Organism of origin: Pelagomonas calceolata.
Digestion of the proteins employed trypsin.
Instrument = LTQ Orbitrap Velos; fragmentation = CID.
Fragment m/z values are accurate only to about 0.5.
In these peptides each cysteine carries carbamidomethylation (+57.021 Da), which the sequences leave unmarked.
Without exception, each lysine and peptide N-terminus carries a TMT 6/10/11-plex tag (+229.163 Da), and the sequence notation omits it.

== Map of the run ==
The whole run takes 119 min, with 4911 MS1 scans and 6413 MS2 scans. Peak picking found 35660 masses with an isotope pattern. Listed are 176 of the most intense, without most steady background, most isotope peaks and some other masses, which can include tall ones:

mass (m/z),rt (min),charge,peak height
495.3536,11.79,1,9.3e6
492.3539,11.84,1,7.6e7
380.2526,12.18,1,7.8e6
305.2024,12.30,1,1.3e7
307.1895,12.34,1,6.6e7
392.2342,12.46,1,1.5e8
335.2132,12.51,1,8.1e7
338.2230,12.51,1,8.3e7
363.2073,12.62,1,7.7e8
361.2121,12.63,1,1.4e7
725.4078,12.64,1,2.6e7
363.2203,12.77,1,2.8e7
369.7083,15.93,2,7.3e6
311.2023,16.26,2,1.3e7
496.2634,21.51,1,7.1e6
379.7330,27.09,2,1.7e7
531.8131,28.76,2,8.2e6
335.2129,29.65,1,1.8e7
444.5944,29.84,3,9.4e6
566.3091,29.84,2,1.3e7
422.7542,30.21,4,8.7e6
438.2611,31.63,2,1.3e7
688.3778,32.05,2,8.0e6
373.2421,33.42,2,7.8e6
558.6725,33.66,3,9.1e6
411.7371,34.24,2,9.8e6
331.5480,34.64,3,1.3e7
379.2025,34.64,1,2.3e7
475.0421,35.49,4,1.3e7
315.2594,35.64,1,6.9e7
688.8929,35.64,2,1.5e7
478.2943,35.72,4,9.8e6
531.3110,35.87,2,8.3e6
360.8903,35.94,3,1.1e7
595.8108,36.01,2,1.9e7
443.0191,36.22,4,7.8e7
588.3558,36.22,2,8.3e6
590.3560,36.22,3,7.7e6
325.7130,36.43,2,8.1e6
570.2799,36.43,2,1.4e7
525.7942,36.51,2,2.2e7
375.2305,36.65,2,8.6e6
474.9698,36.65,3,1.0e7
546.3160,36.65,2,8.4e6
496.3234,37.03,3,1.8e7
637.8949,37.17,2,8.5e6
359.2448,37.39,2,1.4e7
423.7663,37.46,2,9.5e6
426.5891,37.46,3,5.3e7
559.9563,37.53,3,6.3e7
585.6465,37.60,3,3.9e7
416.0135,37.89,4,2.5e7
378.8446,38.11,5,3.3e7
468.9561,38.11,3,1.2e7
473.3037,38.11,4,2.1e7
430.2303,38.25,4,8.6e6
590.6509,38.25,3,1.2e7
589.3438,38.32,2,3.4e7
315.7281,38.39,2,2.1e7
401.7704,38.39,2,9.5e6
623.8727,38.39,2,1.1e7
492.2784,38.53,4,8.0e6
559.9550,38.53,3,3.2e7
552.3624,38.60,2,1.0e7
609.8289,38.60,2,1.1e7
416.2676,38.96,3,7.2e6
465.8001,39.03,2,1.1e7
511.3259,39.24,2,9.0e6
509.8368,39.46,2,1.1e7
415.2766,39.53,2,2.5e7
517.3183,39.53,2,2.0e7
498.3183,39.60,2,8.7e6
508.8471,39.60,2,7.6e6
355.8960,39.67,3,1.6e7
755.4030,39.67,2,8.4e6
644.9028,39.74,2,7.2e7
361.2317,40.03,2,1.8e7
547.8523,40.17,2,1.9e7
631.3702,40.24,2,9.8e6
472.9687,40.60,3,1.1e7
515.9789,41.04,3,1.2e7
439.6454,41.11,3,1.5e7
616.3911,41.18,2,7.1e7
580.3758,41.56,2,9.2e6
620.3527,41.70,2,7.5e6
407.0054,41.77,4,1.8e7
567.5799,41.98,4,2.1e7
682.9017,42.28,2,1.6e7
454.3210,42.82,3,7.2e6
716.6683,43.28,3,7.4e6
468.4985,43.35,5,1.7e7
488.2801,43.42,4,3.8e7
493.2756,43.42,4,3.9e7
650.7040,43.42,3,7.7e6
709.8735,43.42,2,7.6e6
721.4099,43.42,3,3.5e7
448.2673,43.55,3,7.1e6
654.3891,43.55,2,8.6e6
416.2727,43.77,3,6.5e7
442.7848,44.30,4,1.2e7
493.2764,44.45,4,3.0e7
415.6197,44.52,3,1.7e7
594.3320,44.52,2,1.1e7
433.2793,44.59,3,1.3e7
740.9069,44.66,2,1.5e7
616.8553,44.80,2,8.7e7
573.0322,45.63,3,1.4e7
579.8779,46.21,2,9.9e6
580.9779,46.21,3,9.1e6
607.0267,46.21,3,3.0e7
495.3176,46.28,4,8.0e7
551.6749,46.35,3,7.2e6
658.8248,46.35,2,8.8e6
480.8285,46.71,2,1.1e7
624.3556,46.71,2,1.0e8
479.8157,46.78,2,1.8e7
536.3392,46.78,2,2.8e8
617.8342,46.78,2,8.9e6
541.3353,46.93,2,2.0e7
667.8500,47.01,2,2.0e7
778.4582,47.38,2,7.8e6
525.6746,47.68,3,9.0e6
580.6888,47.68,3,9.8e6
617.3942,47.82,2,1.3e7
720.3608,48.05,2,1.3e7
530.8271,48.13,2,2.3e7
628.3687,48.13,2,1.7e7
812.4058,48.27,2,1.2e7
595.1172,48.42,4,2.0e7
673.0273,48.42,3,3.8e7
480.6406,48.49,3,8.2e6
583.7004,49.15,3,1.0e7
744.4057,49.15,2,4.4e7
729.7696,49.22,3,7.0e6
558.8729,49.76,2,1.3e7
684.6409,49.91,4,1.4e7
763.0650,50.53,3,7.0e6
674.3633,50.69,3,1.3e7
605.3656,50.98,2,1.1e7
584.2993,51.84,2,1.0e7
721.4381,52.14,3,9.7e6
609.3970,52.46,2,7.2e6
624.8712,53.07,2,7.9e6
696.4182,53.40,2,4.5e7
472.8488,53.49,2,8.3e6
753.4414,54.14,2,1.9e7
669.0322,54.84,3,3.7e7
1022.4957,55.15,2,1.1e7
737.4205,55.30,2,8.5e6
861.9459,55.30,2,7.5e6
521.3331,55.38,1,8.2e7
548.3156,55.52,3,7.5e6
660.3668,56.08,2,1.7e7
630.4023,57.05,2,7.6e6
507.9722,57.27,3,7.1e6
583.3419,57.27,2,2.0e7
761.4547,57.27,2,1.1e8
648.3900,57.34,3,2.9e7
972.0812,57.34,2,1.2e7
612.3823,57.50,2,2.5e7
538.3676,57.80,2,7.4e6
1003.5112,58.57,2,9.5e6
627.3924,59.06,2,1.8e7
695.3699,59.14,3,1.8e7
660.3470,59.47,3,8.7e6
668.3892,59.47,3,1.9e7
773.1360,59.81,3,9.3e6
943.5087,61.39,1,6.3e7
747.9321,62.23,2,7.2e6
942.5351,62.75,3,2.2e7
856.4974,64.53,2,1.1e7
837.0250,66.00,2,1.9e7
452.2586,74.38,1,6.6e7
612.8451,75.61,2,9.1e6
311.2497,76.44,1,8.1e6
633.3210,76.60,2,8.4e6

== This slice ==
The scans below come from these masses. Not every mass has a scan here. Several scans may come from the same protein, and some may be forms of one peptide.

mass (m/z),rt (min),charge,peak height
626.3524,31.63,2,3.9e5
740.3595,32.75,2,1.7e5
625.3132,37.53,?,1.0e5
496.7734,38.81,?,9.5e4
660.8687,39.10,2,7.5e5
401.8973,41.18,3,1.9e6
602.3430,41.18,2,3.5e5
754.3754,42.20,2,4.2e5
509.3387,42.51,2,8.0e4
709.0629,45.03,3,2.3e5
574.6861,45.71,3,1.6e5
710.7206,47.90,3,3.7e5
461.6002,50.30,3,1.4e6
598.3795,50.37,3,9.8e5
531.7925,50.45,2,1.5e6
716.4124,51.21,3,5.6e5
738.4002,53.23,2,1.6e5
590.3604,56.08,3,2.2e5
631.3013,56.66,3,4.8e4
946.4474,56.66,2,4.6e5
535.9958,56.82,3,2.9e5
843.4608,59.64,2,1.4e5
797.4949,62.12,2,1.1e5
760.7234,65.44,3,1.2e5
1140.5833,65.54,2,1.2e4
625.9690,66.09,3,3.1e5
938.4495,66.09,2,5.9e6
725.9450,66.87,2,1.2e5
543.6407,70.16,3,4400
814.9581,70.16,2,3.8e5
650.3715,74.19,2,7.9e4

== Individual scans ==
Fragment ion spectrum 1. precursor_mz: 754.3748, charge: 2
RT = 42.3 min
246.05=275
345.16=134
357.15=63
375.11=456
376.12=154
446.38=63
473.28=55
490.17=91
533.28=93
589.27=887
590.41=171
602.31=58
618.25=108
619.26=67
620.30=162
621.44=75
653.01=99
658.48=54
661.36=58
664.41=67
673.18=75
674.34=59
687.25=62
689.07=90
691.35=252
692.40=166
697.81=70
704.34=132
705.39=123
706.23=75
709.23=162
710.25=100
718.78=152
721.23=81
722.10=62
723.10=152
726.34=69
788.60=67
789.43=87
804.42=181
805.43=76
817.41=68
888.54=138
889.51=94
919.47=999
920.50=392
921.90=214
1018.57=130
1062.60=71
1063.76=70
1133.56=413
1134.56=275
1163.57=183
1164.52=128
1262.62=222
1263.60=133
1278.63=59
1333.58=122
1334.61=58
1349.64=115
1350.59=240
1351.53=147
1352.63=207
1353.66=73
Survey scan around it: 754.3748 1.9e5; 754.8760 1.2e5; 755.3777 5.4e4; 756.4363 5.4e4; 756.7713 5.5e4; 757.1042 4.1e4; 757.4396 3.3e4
Labelled peaks:
y2 246.05
y3 375.11
y4 490.17
y5 589.27
y6 704.34
y7 817.41
y8 888.54
y10 1062.60
y11 1163.57
b1 345.16
b2 446.38
b3 533.28
b4 620.30
b5 691.35
b6 804.42
b7 919.47
b8 1018.57
b9 1133.56
b10 1262.62
b11 1333.58
y3-18 357.15
y4-17 473.28
y6-17 687.25
b4-18 602.31
y3+i 376.12
y5+i 590.41
b4+i 621.44
b6+i 805.43
y8+i 889.51
b7+i 920.50
b9+i 1134.56
y11+i 1164.52
b10+i 1263.60
b11+i 1334.61
Assignment: DTSSALDVDEAR, 0.99

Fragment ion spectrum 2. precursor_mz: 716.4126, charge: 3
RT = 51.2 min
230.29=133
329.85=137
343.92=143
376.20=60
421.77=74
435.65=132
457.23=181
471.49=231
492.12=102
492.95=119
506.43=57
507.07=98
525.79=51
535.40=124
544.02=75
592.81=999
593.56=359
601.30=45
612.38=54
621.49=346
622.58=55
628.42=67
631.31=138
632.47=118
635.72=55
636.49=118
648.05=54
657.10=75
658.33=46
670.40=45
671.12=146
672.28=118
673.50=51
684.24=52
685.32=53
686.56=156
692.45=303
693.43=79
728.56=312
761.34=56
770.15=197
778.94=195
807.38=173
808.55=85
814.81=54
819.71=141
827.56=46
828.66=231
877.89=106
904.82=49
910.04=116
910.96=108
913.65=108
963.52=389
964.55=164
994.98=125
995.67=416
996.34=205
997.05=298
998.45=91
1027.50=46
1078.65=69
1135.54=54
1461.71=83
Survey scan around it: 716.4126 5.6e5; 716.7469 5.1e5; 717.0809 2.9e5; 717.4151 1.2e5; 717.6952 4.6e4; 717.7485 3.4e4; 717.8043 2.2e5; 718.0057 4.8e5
Labelled peaks:
y4 492.12
y6 692.45
y7 807.38
y9 963.52
y10 1078.65
y11 1135.54
y15 1461.71
y16^2 910.04
b2 686.56
b2^2 343.92
b5^2 471.49
b6^2 507.07
b7^2 535.40
b8^2 592.81
b9^2 621.49
b10^2 671.12
b11^2 728.56
b12^2 778.94
b13^2 828.66
b14^2 877.89
y3-17 376.20
b6-17 995.67
b9-18^2 612.38
b12-18^2 770.15
b13-18^2 819.71
b15^2 or a5 913.65
y6+i 693.43
y7+i 808.55
y9+i 964.55
Assignment: VKPSAAGDGVDTVVAFR, 0.99

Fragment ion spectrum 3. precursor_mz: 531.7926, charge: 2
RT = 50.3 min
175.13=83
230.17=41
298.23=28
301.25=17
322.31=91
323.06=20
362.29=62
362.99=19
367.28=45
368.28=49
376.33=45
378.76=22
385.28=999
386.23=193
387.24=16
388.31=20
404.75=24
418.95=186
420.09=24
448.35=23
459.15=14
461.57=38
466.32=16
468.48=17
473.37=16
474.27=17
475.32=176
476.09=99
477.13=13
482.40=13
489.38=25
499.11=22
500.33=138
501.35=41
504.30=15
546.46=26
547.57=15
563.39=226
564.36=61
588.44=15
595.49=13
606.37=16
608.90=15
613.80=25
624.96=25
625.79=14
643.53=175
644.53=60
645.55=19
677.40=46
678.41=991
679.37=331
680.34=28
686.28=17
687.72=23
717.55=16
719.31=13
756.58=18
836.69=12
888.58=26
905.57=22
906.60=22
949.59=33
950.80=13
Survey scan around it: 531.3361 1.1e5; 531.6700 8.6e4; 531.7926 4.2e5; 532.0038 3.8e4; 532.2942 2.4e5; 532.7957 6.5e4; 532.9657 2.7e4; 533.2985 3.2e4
Labelled peaks:
y1 175.13
y3 385.28
y4 500.33
b2 448.35
b3 563.39
b4 678.41
b6 888.58
y3-18 367.28
y3-17 368.28
y3+i 386.23
y4+i 501.35
b3+i 564.36
b4+i 679.37
Assignment: AFDDPLR, 0.70

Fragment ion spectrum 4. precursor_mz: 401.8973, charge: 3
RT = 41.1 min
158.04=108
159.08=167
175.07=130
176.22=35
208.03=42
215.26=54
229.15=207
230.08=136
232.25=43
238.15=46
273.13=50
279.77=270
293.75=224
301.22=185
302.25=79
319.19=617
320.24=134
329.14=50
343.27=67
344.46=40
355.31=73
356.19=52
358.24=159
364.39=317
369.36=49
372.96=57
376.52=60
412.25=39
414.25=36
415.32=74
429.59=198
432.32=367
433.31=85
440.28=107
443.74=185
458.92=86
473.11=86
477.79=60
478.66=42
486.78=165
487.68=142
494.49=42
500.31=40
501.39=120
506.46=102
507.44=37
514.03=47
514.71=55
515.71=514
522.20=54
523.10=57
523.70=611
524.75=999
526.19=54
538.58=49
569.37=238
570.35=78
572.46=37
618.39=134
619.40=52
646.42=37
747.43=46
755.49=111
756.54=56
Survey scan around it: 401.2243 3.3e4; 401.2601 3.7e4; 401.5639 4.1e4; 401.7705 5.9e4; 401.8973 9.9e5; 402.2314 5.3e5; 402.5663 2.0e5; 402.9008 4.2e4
Labelled peaks:
y1 175.07
y2 232.25
y3 319.19
y4 432.32
y5 618.39
y6 747.43
b2^2 229.15
b3^2 293.75
b6^2 486.78
b7^2 515.71
b2-17 440.28
b3-17 569.37
b7-18^2 506.46
b1 or y3-18 301.22
immonium W 159.08
y4+i 433.31
b3-17+i 570.35
y5+i 619.40
Assignment: AREWLSGR, 0.98

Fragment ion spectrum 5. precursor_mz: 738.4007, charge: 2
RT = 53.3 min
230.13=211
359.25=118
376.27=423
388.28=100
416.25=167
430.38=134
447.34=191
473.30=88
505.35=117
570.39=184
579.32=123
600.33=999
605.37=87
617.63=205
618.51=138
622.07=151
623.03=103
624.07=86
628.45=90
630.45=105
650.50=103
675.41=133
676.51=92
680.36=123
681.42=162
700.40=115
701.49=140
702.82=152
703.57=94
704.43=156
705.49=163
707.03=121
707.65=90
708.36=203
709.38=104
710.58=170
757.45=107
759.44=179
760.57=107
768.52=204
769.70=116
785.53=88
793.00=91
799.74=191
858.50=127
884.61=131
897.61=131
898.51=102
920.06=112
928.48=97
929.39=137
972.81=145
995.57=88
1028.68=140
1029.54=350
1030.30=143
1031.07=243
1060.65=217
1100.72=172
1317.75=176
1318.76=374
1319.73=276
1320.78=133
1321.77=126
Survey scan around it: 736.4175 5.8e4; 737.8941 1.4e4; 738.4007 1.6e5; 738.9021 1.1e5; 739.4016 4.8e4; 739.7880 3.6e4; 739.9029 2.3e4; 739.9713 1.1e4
Labelled peaks:
y1 376.27
y2 447.34
y4 681.42
y5 768.52
y6 897.61
y7 1060.65
b1 416.25
b2 579.32
b3 708.36
b6 1029.54
y1-17 359.25
a1 388.28
a3 680.36
b3+i 709.38
y5+i 769.70
Assignment: WYESYAAK, 0.90

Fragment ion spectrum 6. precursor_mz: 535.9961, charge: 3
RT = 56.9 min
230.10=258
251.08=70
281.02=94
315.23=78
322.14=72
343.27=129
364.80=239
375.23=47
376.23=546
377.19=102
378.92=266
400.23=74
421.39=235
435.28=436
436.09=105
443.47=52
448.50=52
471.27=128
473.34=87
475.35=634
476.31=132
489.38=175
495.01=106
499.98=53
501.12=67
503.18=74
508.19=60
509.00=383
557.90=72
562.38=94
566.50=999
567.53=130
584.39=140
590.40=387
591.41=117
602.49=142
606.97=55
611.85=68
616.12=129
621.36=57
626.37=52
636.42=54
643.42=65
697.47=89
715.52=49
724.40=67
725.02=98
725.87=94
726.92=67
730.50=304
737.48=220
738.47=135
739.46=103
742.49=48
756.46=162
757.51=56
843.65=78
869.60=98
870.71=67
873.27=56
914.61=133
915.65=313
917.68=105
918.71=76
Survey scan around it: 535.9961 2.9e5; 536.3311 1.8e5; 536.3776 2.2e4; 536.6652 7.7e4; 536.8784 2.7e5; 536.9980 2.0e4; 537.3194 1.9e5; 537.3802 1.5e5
Labelled peaks:
y1 376.23
y2 475.35
y3 590.40
y4 737.48
b4 643.42
b5 756.46
b5^2 378.92
b6 869.60
b6^2 435.28
b7^2 509.00
b8^2 566.50
b9^2 616.12
b4-17 626.37
a2 or y6-18^2 473.34
y1+i 377.19
y2+i 476.31
y3+i 591.41
b5+i 757.51
b6+i 870.71
Assignment: RDAALLFDVK, 0.99

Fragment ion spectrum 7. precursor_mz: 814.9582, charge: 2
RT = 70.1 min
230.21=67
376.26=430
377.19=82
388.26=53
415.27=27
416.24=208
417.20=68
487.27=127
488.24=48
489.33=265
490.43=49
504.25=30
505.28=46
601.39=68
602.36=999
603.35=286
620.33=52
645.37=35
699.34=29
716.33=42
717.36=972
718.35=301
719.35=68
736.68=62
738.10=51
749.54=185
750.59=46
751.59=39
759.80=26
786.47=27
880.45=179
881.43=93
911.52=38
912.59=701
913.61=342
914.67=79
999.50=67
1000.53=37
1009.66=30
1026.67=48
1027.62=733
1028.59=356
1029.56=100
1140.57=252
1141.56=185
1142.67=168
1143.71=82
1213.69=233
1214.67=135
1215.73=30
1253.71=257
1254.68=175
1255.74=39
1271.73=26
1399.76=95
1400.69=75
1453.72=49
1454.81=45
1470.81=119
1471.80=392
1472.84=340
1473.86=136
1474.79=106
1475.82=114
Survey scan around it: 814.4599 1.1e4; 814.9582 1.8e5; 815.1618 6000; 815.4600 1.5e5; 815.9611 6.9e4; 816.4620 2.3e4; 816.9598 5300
Labelled peaks:
y1 376.26
y2 489.33
y4 749.54
y5 912.59
y6 1027.62
y7 1142.67
y8 1213.69
b1 416.24
b2 487.27
b3 602.36
b4 717.36
b5 880.45
b7 1140.57
b8 1253.71
y6-18 1009.66
b4-18 699.34
a1 388.26
a6 999.50
y1+i 377.19
b1+i 417.20
b2+i 488.24
y2+i 490.43
b3+i 603.35
b4+i 718.35
y4+i 750.59
b5+i 881.43
y5+i 913.61
y6+i 1028.59
b7+i 1141.56
y7+i 1143.71
y8+i 1214.67
b8+i 1254.68
Assignment: WADDYFLIK, 0.99

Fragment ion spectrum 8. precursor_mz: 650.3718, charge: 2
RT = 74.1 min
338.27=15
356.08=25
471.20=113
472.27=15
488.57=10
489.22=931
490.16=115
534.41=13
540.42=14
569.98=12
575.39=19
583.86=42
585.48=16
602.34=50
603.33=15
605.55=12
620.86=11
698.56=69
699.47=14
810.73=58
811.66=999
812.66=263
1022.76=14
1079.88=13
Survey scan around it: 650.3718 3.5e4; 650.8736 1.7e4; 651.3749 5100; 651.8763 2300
Labelled peaks:
y6 489.22
y7 602.34
b3 585.48
b4 698.56
b5 811.66
b8 1022.76
y6-18 471.20
y6-18+i 472.27
y6+i 490.16
y7+i 603.33
b4+i 699.47
b5+i 812.66
Assignment: LLELLPGGGSD, 0.99

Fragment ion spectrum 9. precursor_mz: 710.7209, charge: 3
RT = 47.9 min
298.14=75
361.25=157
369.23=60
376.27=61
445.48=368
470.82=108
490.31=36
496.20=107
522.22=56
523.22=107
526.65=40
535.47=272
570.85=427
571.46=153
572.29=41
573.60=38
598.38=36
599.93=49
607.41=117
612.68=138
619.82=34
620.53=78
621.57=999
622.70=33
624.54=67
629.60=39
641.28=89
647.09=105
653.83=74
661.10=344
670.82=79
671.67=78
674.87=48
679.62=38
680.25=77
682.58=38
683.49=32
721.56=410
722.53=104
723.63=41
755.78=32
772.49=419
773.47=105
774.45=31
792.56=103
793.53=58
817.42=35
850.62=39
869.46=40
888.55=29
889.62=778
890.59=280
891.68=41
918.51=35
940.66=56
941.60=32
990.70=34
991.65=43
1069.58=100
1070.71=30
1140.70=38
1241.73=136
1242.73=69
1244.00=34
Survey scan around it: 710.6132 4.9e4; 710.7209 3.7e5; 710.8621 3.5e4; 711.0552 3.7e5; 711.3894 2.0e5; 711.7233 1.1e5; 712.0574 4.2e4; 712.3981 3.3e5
Labelled peaks:
y1 376.27
y3 624.54
y4 721.56
y4^2 361.25
y5 792.56
y6 889.62
y6^2 445.48
y7 990.70
y7^2 496.20
b6 772.49
b8 940.66
b8^2 470.82
b9 1069.58
b9^2 535.47
b10 1140.70
b10^2 570.85
b11 1241.73
b11^2 621.57
y3-17 607.41
b11-18^2 612.68
b12-18^2 661.10
y2 or y8-17^2 523.22
y4+i 722.53
b6+i 773.47
y5+i 793.53
y6+i 890.59
b8+i 941.60
b9+i 1070.71
b11+i 1242.73
Assignment: AEAAEAPAEATPAPTFK, 0.99

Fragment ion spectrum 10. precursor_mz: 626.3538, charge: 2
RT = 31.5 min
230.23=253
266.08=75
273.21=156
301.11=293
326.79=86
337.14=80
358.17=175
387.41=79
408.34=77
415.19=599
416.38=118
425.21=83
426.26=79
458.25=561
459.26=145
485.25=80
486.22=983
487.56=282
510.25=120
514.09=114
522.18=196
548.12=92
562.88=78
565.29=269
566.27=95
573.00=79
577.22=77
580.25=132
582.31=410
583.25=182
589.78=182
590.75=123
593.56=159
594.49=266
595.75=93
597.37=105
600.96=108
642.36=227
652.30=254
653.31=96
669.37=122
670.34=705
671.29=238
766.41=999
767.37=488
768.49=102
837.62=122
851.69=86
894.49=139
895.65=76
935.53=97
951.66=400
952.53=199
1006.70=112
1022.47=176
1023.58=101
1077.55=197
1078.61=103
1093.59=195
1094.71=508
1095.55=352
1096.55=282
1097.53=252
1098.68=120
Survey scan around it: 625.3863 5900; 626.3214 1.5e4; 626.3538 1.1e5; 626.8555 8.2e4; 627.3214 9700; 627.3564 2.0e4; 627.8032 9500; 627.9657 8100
Labelled peaks:
y5 485.25
y6 582.31
y7 669.37
y8 766.41
y10 894.49
y11 951.66
b1 301.11
b2 358.17
b3 415.19
b4 486.22
b6 670.34
b9 935.53
b11 1077.55
a1 273.21
a3 387.41
a4 458.25
a6 642.36
b5-18 or y6-17 565.29
b6-18 or y7-17 652.30
b3+i 416.38
b6+i 671.29
y10+i 895.65
y11+i 952.53
b11+i 1078.61
Assignment: AGGAPSPPAAAR, 0.99

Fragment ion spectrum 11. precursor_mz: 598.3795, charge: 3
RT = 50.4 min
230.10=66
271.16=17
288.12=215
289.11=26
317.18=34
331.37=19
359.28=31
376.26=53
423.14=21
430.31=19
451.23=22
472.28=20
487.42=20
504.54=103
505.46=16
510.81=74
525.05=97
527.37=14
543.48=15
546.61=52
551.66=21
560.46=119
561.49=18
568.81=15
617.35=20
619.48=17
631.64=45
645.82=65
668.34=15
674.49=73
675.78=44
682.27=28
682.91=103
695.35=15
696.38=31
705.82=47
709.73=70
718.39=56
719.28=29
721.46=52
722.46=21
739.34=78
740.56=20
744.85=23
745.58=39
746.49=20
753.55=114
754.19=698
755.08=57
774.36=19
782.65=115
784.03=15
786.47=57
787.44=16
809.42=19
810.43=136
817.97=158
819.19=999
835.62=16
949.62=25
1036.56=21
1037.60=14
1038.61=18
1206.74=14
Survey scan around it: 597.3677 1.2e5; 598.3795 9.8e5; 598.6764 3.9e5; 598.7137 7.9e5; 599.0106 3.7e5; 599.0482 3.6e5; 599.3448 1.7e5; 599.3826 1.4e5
Labelled peaks:
y1 376.26
y2 504.54
y3 617.35
y4 674.49
y5 745.58
y7 949.62
y9^2 682.91
y10^2 739.34
b1 317.18
b6^2 525.05
b7^2 560.46
b10^2 709.73
y1-17 359.28
y2+i 505.46
y5+i 746.49
Assignment: SIGKGFAGLQK, 0.99

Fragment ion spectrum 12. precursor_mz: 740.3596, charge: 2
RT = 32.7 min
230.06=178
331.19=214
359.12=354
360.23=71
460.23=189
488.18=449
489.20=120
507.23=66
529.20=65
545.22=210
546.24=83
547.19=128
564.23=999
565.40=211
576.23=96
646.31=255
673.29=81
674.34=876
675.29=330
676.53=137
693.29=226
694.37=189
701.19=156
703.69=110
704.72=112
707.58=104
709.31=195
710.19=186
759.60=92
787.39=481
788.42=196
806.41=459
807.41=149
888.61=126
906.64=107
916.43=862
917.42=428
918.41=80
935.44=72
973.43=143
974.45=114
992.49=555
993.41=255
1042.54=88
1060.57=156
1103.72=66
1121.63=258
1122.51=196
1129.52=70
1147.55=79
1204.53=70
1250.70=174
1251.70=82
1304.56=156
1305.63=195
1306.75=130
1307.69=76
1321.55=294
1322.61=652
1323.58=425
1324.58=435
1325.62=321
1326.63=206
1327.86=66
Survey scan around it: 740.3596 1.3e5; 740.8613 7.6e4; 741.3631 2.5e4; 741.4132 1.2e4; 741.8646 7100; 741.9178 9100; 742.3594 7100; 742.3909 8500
Labelled peaks:
y5 507.23
y6 564.23
y7 693.29
y8 806.41
y9 935.44
y10 992.49
y11 1121.63
b1 359.12
b2 488.18
b3 545.22
b4 674.34
b5 787.39
b6 916.43
b7 973.43
b8 1060.57
b9 1147.55
b10 1204.53
b11 1305.63
y6-17 547.19
b8-18 1042.54
b9-18 1129.52
a1 331.19
a2 460.23
a4 646.31
b1+i 360.23
y6+i 565.40
b4+i 675.29
y8+i 807.41
b6+i 917.42
y10+i 993.41
y11+i 1122.51
b11+i 1306.75
Assignment: EEGEIEGSSGTR, 0.99

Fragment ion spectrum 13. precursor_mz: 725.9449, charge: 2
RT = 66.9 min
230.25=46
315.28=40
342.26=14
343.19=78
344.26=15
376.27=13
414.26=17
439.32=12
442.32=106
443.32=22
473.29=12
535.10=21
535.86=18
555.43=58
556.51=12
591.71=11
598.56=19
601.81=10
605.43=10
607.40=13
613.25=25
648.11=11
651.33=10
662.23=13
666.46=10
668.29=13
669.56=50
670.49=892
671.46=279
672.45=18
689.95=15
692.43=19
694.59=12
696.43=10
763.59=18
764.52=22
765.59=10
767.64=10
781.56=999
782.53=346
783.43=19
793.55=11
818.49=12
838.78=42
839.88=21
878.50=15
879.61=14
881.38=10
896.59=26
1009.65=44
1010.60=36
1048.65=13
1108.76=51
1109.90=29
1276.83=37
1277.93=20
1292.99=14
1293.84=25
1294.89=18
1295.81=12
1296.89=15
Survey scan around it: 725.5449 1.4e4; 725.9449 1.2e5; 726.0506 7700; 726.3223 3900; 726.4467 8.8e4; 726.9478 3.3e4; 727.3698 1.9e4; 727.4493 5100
Labelled peaks:
y7 781.56
y8 896.59
y9 1009.65
y10 1108.76
b2 442.32
b3 555.43
b4 670.49
b10 1276.83
y7-17 764.52
a1 315.28
b2+i 443.32
b3+i 556.51
b4+i 671.46
y7-17+i 765.59
y7+i 782.53
y9+i 1010.60
y10+i 1109.90
b10+i 1277.93
Assignment: LVIDPAPLLDR, 0.99

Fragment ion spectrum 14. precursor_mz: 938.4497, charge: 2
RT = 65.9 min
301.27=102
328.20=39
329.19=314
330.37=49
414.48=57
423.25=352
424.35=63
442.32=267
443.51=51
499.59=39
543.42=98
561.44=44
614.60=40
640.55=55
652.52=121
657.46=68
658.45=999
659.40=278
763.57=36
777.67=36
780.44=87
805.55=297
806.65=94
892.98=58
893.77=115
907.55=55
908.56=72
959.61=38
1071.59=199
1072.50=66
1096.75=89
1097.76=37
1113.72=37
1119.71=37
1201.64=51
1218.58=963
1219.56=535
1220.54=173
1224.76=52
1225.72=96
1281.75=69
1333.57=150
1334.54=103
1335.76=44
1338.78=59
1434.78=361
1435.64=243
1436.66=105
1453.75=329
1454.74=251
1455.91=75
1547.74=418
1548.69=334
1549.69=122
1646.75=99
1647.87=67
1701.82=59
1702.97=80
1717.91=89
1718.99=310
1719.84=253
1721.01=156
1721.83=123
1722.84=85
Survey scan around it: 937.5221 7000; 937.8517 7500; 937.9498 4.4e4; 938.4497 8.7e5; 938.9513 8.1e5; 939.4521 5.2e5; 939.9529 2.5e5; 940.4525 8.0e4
Labelled peaks:
y3 423.25
y6 652.52
y7 780.44
y9 1071.59
y10 1218.58
y11 1333.57
y12 1434.78
y13 1547.74
b1 329.19
b2 442.32
b3 543.42
b4 658.45
b5 805.55
b7 1096.75
b8 1224.76
b9 1281.75
b10 1338.78
b11 1453.75
b13 1701.82
y10-17 1201.64
b4-18 640.55
a1 301.27
a2 414.48
a5 777.67
a6 908.56
b2+i 443.51
b4+i 659.40
b5+i 806.65
y9+i 1072.50
b7+i 1097.76
y10+i 1219.56
y11+i 1334.54
y12+i 1435.64
b11+i 1454.74
y13+i 1548.69
Assignment: VITDFMCQGGDFTR, 0.99

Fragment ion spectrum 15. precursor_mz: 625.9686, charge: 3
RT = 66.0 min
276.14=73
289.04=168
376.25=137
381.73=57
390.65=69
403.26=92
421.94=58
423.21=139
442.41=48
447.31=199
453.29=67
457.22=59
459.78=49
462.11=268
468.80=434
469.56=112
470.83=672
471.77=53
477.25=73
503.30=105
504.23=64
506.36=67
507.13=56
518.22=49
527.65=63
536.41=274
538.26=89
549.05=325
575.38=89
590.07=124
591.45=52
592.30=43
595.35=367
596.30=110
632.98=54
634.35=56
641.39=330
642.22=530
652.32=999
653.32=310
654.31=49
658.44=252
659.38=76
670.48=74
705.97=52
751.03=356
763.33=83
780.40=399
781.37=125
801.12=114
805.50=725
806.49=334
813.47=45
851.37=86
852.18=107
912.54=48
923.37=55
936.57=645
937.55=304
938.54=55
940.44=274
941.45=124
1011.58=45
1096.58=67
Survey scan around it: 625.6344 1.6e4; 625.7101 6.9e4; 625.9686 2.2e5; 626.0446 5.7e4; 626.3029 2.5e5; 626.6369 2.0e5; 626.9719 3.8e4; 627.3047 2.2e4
Same neutral mass as scan 14, at another charge and at about the same time. Shared peaks include that scan's b2, b4, b5, b7, y3, y6 and y7.
Labelled peaks:
y2 276.14
y3 423.21
y4 538.26
y5 595.35
y6 652.32
y7 780.40
y7^2 390.65
y8 940.44
y8^2 470.83
y9^2 536.41
b2 442.41
b4 658.44
b5 805.50
b5^2 403.26
b6 936.57
b6^2 468.80
b7 1096.58
b7^2 549.05
b9^2 641.39
b12^2 801.12
b13^2 851.37
y6-18 634.35
y7-17 763.33
y7-18^2 381.73
y8-17 923.37
y5+i 596.30
y6+i 653.32
b4+i 659.38
y7+i 781.37
b5+i 806.49
b6+i 937.55
y8+i 941.45
Assignment: VITDFMCQGGDFTR, 0.99

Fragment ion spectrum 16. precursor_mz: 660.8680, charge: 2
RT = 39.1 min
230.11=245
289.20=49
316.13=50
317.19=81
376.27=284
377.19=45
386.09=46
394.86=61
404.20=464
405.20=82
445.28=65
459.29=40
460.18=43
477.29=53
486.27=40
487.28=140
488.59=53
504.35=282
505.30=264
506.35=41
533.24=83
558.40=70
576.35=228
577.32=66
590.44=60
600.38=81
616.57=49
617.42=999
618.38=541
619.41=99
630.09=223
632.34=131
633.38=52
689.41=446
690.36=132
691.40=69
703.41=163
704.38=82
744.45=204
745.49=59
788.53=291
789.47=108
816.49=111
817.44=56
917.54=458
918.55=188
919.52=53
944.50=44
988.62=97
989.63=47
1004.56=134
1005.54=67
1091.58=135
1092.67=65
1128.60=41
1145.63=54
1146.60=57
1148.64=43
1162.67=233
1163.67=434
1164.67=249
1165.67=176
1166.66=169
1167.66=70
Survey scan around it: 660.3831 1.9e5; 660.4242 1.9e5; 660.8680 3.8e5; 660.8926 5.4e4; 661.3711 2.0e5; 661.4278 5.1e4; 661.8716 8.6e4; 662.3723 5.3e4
Labelled peaks:
y5 533.24
y6 632.34
y7 703.41
y8 816.49
y9 917.54
y9^2 459.29
y10 1004.56
b1 317.19
b3 505.30
b5 689.41
b6 788.53
b8 988.62
b10 1146.60
y3-17 316.13
b3-18 487.28
b4-18 600.38
b10-18 1128.60
a1 289.20
a2 376.27
a3 477.29
a4 590.44
y4 or b2 404.20
b3+i 506.35
y6+i 633.38
b5+i 690.36
y7+i 704.38
b6+i 789.47
y8+i 817.44
y9+i 918.55
b8+i 989.63
y10+i 1005.54
Assignment: SSTIAVEATGR, 0.99

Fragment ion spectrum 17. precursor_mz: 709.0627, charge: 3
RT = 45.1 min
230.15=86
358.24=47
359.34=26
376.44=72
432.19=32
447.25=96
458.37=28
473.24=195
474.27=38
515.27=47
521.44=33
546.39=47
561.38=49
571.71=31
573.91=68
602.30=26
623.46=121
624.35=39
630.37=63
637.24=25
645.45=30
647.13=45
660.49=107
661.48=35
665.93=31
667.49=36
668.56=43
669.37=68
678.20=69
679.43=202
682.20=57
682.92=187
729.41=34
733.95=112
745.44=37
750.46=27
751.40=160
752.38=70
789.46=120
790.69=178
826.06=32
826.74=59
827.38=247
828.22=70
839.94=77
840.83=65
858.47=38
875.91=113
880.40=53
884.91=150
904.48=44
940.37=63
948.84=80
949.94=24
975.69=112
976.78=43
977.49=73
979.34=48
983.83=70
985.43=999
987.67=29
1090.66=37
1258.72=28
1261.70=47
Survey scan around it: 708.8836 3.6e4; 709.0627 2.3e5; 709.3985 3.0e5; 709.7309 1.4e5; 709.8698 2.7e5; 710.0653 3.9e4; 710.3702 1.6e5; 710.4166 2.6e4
Labelled peaks:
y2 447.25
y3 546.39
y4 660.49
y5 789.46
y6^2 573.91
y7^2 623.46
y9^2 745.44
y10^2 827.38
y11^2 884.91
b2 473.24
b4 751.40
b5 880.40
b9^2 790.69
b10^2 839.94
b2+i 474.27
y4+i 661.48
b4+i 752.38
Assignment: QDYDEVKENVAK, 0.99

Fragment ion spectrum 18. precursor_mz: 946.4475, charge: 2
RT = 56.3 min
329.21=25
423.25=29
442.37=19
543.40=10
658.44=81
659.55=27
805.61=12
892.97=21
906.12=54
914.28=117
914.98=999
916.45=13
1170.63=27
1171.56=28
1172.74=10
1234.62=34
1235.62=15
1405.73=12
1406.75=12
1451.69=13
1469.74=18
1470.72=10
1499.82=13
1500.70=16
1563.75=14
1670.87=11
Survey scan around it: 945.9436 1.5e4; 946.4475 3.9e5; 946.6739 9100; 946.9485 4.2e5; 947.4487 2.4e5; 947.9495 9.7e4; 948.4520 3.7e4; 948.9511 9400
Against scan 14, the neutral mass is about 16.00 Da heavier. Recurring here: that scan's b1, b2, b3, b4 and y3. Moved by the same mass: that scan's b11 to 1469.74, y10 to 1234.62.
Labelled peaks:
y3 423.25
y10 1234.62
b1 329.21
b2 442.37
b3 543.40
b4 658.44
b11 1469.74
b11-18 1451.69
b4+i 659.55
y10+i 1235.62
b11+i 1470.72
Assignment: VITDFM[Oxidation]CQGGDFTR, 0.90

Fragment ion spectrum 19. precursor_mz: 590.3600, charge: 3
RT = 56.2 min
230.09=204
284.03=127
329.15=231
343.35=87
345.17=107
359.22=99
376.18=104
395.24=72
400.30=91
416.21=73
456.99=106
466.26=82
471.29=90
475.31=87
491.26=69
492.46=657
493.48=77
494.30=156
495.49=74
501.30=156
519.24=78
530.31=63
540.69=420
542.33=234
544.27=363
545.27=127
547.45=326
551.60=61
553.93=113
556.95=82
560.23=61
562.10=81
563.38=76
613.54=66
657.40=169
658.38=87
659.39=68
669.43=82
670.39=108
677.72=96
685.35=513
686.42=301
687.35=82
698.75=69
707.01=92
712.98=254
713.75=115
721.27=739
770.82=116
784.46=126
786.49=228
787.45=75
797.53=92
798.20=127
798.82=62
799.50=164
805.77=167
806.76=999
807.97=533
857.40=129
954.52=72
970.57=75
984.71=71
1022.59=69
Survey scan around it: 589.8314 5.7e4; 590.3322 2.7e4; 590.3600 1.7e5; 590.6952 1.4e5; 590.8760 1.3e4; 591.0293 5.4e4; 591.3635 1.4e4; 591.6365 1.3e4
Labelled peaks:
y3 329.15
y4 686.42
y5 799.50
y5^2 400.30
y6^2 456.99
y7^2 492.46
y8^2 556.95
y9^2 613.54
y10^2 677.72
y11^2 712.98
b1 345.17
b2 416.21
b3 544.27
b4 657.40
b5 786.49
b6 857.40
b7 970.57
b8^2 542.33
b9^2 721.27
b11^2 798.20
y4-17 669.43
b3+i 545.27
b4+i 658.38
y4+i 687.35
b5+i 787.45
Assignment: DAQIEALLKPGR, 0.99

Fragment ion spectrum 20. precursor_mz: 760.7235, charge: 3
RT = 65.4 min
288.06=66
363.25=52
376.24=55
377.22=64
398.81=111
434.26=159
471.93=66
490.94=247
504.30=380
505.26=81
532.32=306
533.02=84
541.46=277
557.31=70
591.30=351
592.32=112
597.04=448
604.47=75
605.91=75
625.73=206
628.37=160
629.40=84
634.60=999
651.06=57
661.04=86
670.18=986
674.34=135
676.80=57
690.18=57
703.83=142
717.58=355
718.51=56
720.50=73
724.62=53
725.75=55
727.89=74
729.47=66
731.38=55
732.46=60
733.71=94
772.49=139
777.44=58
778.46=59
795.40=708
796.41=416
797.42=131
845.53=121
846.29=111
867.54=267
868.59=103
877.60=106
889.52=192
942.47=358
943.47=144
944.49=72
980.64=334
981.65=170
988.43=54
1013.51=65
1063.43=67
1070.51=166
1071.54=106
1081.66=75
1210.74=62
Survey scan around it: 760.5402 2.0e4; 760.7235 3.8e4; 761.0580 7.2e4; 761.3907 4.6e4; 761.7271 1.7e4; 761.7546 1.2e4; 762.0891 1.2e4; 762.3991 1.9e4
Labelled peaks:
y4 504.30
y5 591.30
y7 795.40
y8 942.47
y8^2 471.93
y9 1013.51
y10 1070.51
y12^2 651.06
b3 557.31
b4 628.37
b7 867.54
b7^2 434.26
b8 980.64
b8^2 490.94
b9 1081.66
b9^2 541.46
b10 1210.74
b10^2 605.91
b11^2 634.60
b12^2 670.18
b15^2 845.53
y7-18 777.44
b10-18^2 597.04
b12-18^2 661.04
y4+i 505.26
y5+i 592.32
b4+i 629.40
b7+i 868.59
y8+i 943.47
b8+i 981.65
y10+i 1071.54
Assignment: LVDAPAALTEGAFGM[Oxidation]SPTMR, 0.99

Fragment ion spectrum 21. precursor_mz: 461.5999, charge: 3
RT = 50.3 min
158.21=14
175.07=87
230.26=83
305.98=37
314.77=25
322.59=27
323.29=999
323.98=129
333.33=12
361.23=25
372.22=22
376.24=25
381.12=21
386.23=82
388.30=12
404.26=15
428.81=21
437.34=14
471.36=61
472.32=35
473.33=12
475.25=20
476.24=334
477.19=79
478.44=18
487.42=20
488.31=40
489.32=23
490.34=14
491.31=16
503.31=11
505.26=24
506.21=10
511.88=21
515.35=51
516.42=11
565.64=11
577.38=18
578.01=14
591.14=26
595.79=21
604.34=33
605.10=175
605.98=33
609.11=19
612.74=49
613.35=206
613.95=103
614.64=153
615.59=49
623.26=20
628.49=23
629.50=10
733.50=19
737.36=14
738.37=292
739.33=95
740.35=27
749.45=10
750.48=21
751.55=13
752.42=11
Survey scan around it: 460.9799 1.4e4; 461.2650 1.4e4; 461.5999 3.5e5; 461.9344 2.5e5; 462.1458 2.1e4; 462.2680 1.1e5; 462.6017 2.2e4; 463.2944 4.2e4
Labelled peaks:
y1 175.07
y3^2 323.29
y6^2 511.88
b1 361.23
b2 476.24
b3 623.26
b4 738.37
b6^2 605.10
y2-17 515.35
y3-17 628.49
b2+i 477.19
y2-17+i 516.42
y3-17+i 629.50
b4+i 739.33
Assignment: MDFDLKR, 0.60

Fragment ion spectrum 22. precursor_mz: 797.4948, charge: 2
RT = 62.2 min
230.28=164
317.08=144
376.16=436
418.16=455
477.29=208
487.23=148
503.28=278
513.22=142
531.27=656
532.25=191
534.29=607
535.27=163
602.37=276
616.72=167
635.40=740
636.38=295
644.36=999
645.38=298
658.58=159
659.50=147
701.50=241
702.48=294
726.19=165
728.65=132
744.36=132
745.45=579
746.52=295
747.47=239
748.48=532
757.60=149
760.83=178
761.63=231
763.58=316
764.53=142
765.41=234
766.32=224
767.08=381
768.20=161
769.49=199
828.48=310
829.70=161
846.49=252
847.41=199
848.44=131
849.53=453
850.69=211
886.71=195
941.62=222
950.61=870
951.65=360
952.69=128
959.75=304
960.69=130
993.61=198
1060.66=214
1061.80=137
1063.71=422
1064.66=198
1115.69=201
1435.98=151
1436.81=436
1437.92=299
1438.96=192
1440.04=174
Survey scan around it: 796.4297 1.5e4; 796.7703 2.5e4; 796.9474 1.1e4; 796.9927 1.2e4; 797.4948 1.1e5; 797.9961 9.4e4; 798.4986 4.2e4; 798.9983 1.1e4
Labelled peaks:
y1 376.16
y2 477.29
y3 534.29
y4 635.40
y5 748.48
y6 849.53
y7 950.61
y8 1063.71
b1 317.08
b2 418.16
b3 531.27
b4 644.36
b5 745.45
b6 846.49
b8 1060.66
b3-18 513.22
b6-18 828.48
b7-18 941.62
a3 503.28
b3+i 532.25
y3+i 535.27
y4+i 636.38
b4+i 645.38
b5+i 746.52
y6+i 850.69
y7+i 951.65
b8+i 1061.80
y8+i 1064.66
Assignment: STLLTTLTGTK, 0.99

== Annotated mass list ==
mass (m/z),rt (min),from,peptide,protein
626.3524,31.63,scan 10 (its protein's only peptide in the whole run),AGGAPSPPAAAR,Helicase-associated domain-containing protein (A0A8J2SWG9) (rests on one peptide)
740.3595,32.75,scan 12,EEGEIEGSSGTR,Histidine kinase/HSP90-like ATPase domain-containing protein (A0A8J2SGX1)
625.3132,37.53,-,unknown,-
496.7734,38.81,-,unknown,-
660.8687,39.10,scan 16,SSTIAVEATGR,peptidylprolyl isomerase (A0A7S4A7P2)
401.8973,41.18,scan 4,AREWLSGR,Uncharacterized protein (A0A7S4E5T9)
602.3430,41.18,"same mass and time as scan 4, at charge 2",AREWLSGR,Uncharacterized protein (A0A7S4E5T9)
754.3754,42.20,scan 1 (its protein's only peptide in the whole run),DTSSALDVDEAR,Uncharacterized protein (A0A8J2SV68) (rests on one peptide)
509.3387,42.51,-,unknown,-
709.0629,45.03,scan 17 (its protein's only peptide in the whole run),QDYDEVKENVAK,Prefoldin subunit 6 (A0A8J2SZE8) (rests on one peptide)
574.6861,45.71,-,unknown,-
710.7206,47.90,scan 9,AEAAEAPAEATPAPTFK,Uncharacterized protein (A0A7S4E5T9)
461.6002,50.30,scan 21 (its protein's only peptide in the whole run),MDFDLKR (uncertain),"Peroxisomal membrane protein MPV17 (A0A8J2SQQ0), if the peptide is right (rests on one peptide)"
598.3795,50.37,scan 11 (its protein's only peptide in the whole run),SIGKGFAGLQK,Large ribosomal subunit protein uL3c (A0A7S3ZLQ8) (rests on one peptide)
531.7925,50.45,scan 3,AFDDPLR (uncertain),"Histidine kinase/HSP90-like ATPase domain-containing protein (A0A8J2SGX1), if the peptide is right"
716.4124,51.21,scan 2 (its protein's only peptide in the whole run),VKPSAAGDGVDTVVAFR,Coenzyme Q-binding protein COQ10 START domain-containing protein (A0A8J2SPJ9) (rests on one peptide)
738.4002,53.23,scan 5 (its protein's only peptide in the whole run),WYESYAAK,AP complex subunit sigma (A0A7S4A8C4) (rests on one peptide)
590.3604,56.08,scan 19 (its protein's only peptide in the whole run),DAQIEALLKPGR,HotDog ACOT-type domain-containing protein (A0A7S3ZLK7) (rests on one peptide)
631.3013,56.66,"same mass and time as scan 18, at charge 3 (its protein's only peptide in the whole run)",VITDFM[Oxidation]CQGGDFTR,Peptidyl-prolyl cis-trans isomerase (A0A7S3ZUA4) (rests on one peptide)
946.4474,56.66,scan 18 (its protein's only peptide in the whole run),VITDFM[Oxidation]CQGGDFTR,Peptidyl-prolyl cis-trans isomerase (A0A7S3ZUA4) (rests on one peptide)
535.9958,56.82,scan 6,RDAALLFDVK,peptidylprolyl isomerase (A0A7S4A7P2)
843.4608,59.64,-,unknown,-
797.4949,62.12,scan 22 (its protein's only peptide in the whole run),STLLTTLTGTK,OBG-type G domain-containing protein (A0A7S4E783) (rests on one peptide)
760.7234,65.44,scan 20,LVDAPAALTEGAFGM[Oxidation]SPTMR,Histidine kinase/HSP90-like ATPase domain-containing protein (A0A8J2SGX1)
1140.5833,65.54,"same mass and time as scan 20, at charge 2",LVDAPAALTEGAFGM[Oxidation]SPTMR,Histidine kinase/HSP90-like ATPase domain-containing protein (A0A8J2SGX1)
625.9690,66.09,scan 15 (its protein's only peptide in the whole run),VITDFMCQGGDFTR,Peptidyl-prolyl cis-trans isomerase (A0A7S3ZUA4) (rests on one peptide)
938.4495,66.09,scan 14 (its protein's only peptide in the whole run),VITDFMCQGGDFTR,Peptidyl-prolyl cis-trans isomerase (A0A7S3ZUA4) (rests on one peptide)
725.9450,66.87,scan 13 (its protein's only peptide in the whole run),LVIDPAPLLDR,C2 domain-containing protein (A0A8J2SGA6) (rests on one peptide)
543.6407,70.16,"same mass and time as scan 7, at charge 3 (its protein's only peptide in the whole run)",WADDYFLIK,coproporphyrinogen oxidase (A0A6S8RE13) (rests on one peptide)
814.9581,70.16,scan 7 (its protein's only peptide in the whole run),WADDYFLIK,coproporphyrinogen oxidase (A0A6S8RE13) (rests on one peptide)
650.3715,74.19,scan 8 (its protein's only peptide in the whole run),LLELLPGGGSD,DUF1279 domain-containing protein (A0A7S4ECS3) (rests on one peptide)

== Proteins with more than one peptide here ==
- Scans 4 and 9: 2 peptides of Uncharacterized protein (PCAL00307_LOCUS7247, A0A7S4E5T9). These scans cover residues 39-55 and 367-374 of its 432 residues.
- Scans 6 and 16: 2 peptides of peptidylprolyl isomerase (PCAL00307_LOCUS21591, A0A7S4A7P2). These scans cover residues 84-94 and 184-193 of its 198 residues.
- Scans 12 and 20: 2 peptides of Histidine kinase/HSP90-like ATPase domain-containing protein (PECAL_2P31250, A0A8J2SGX1). These scans cover residues 204-215 and 594-613 of its 713 residues. Scan 3 may belong here too.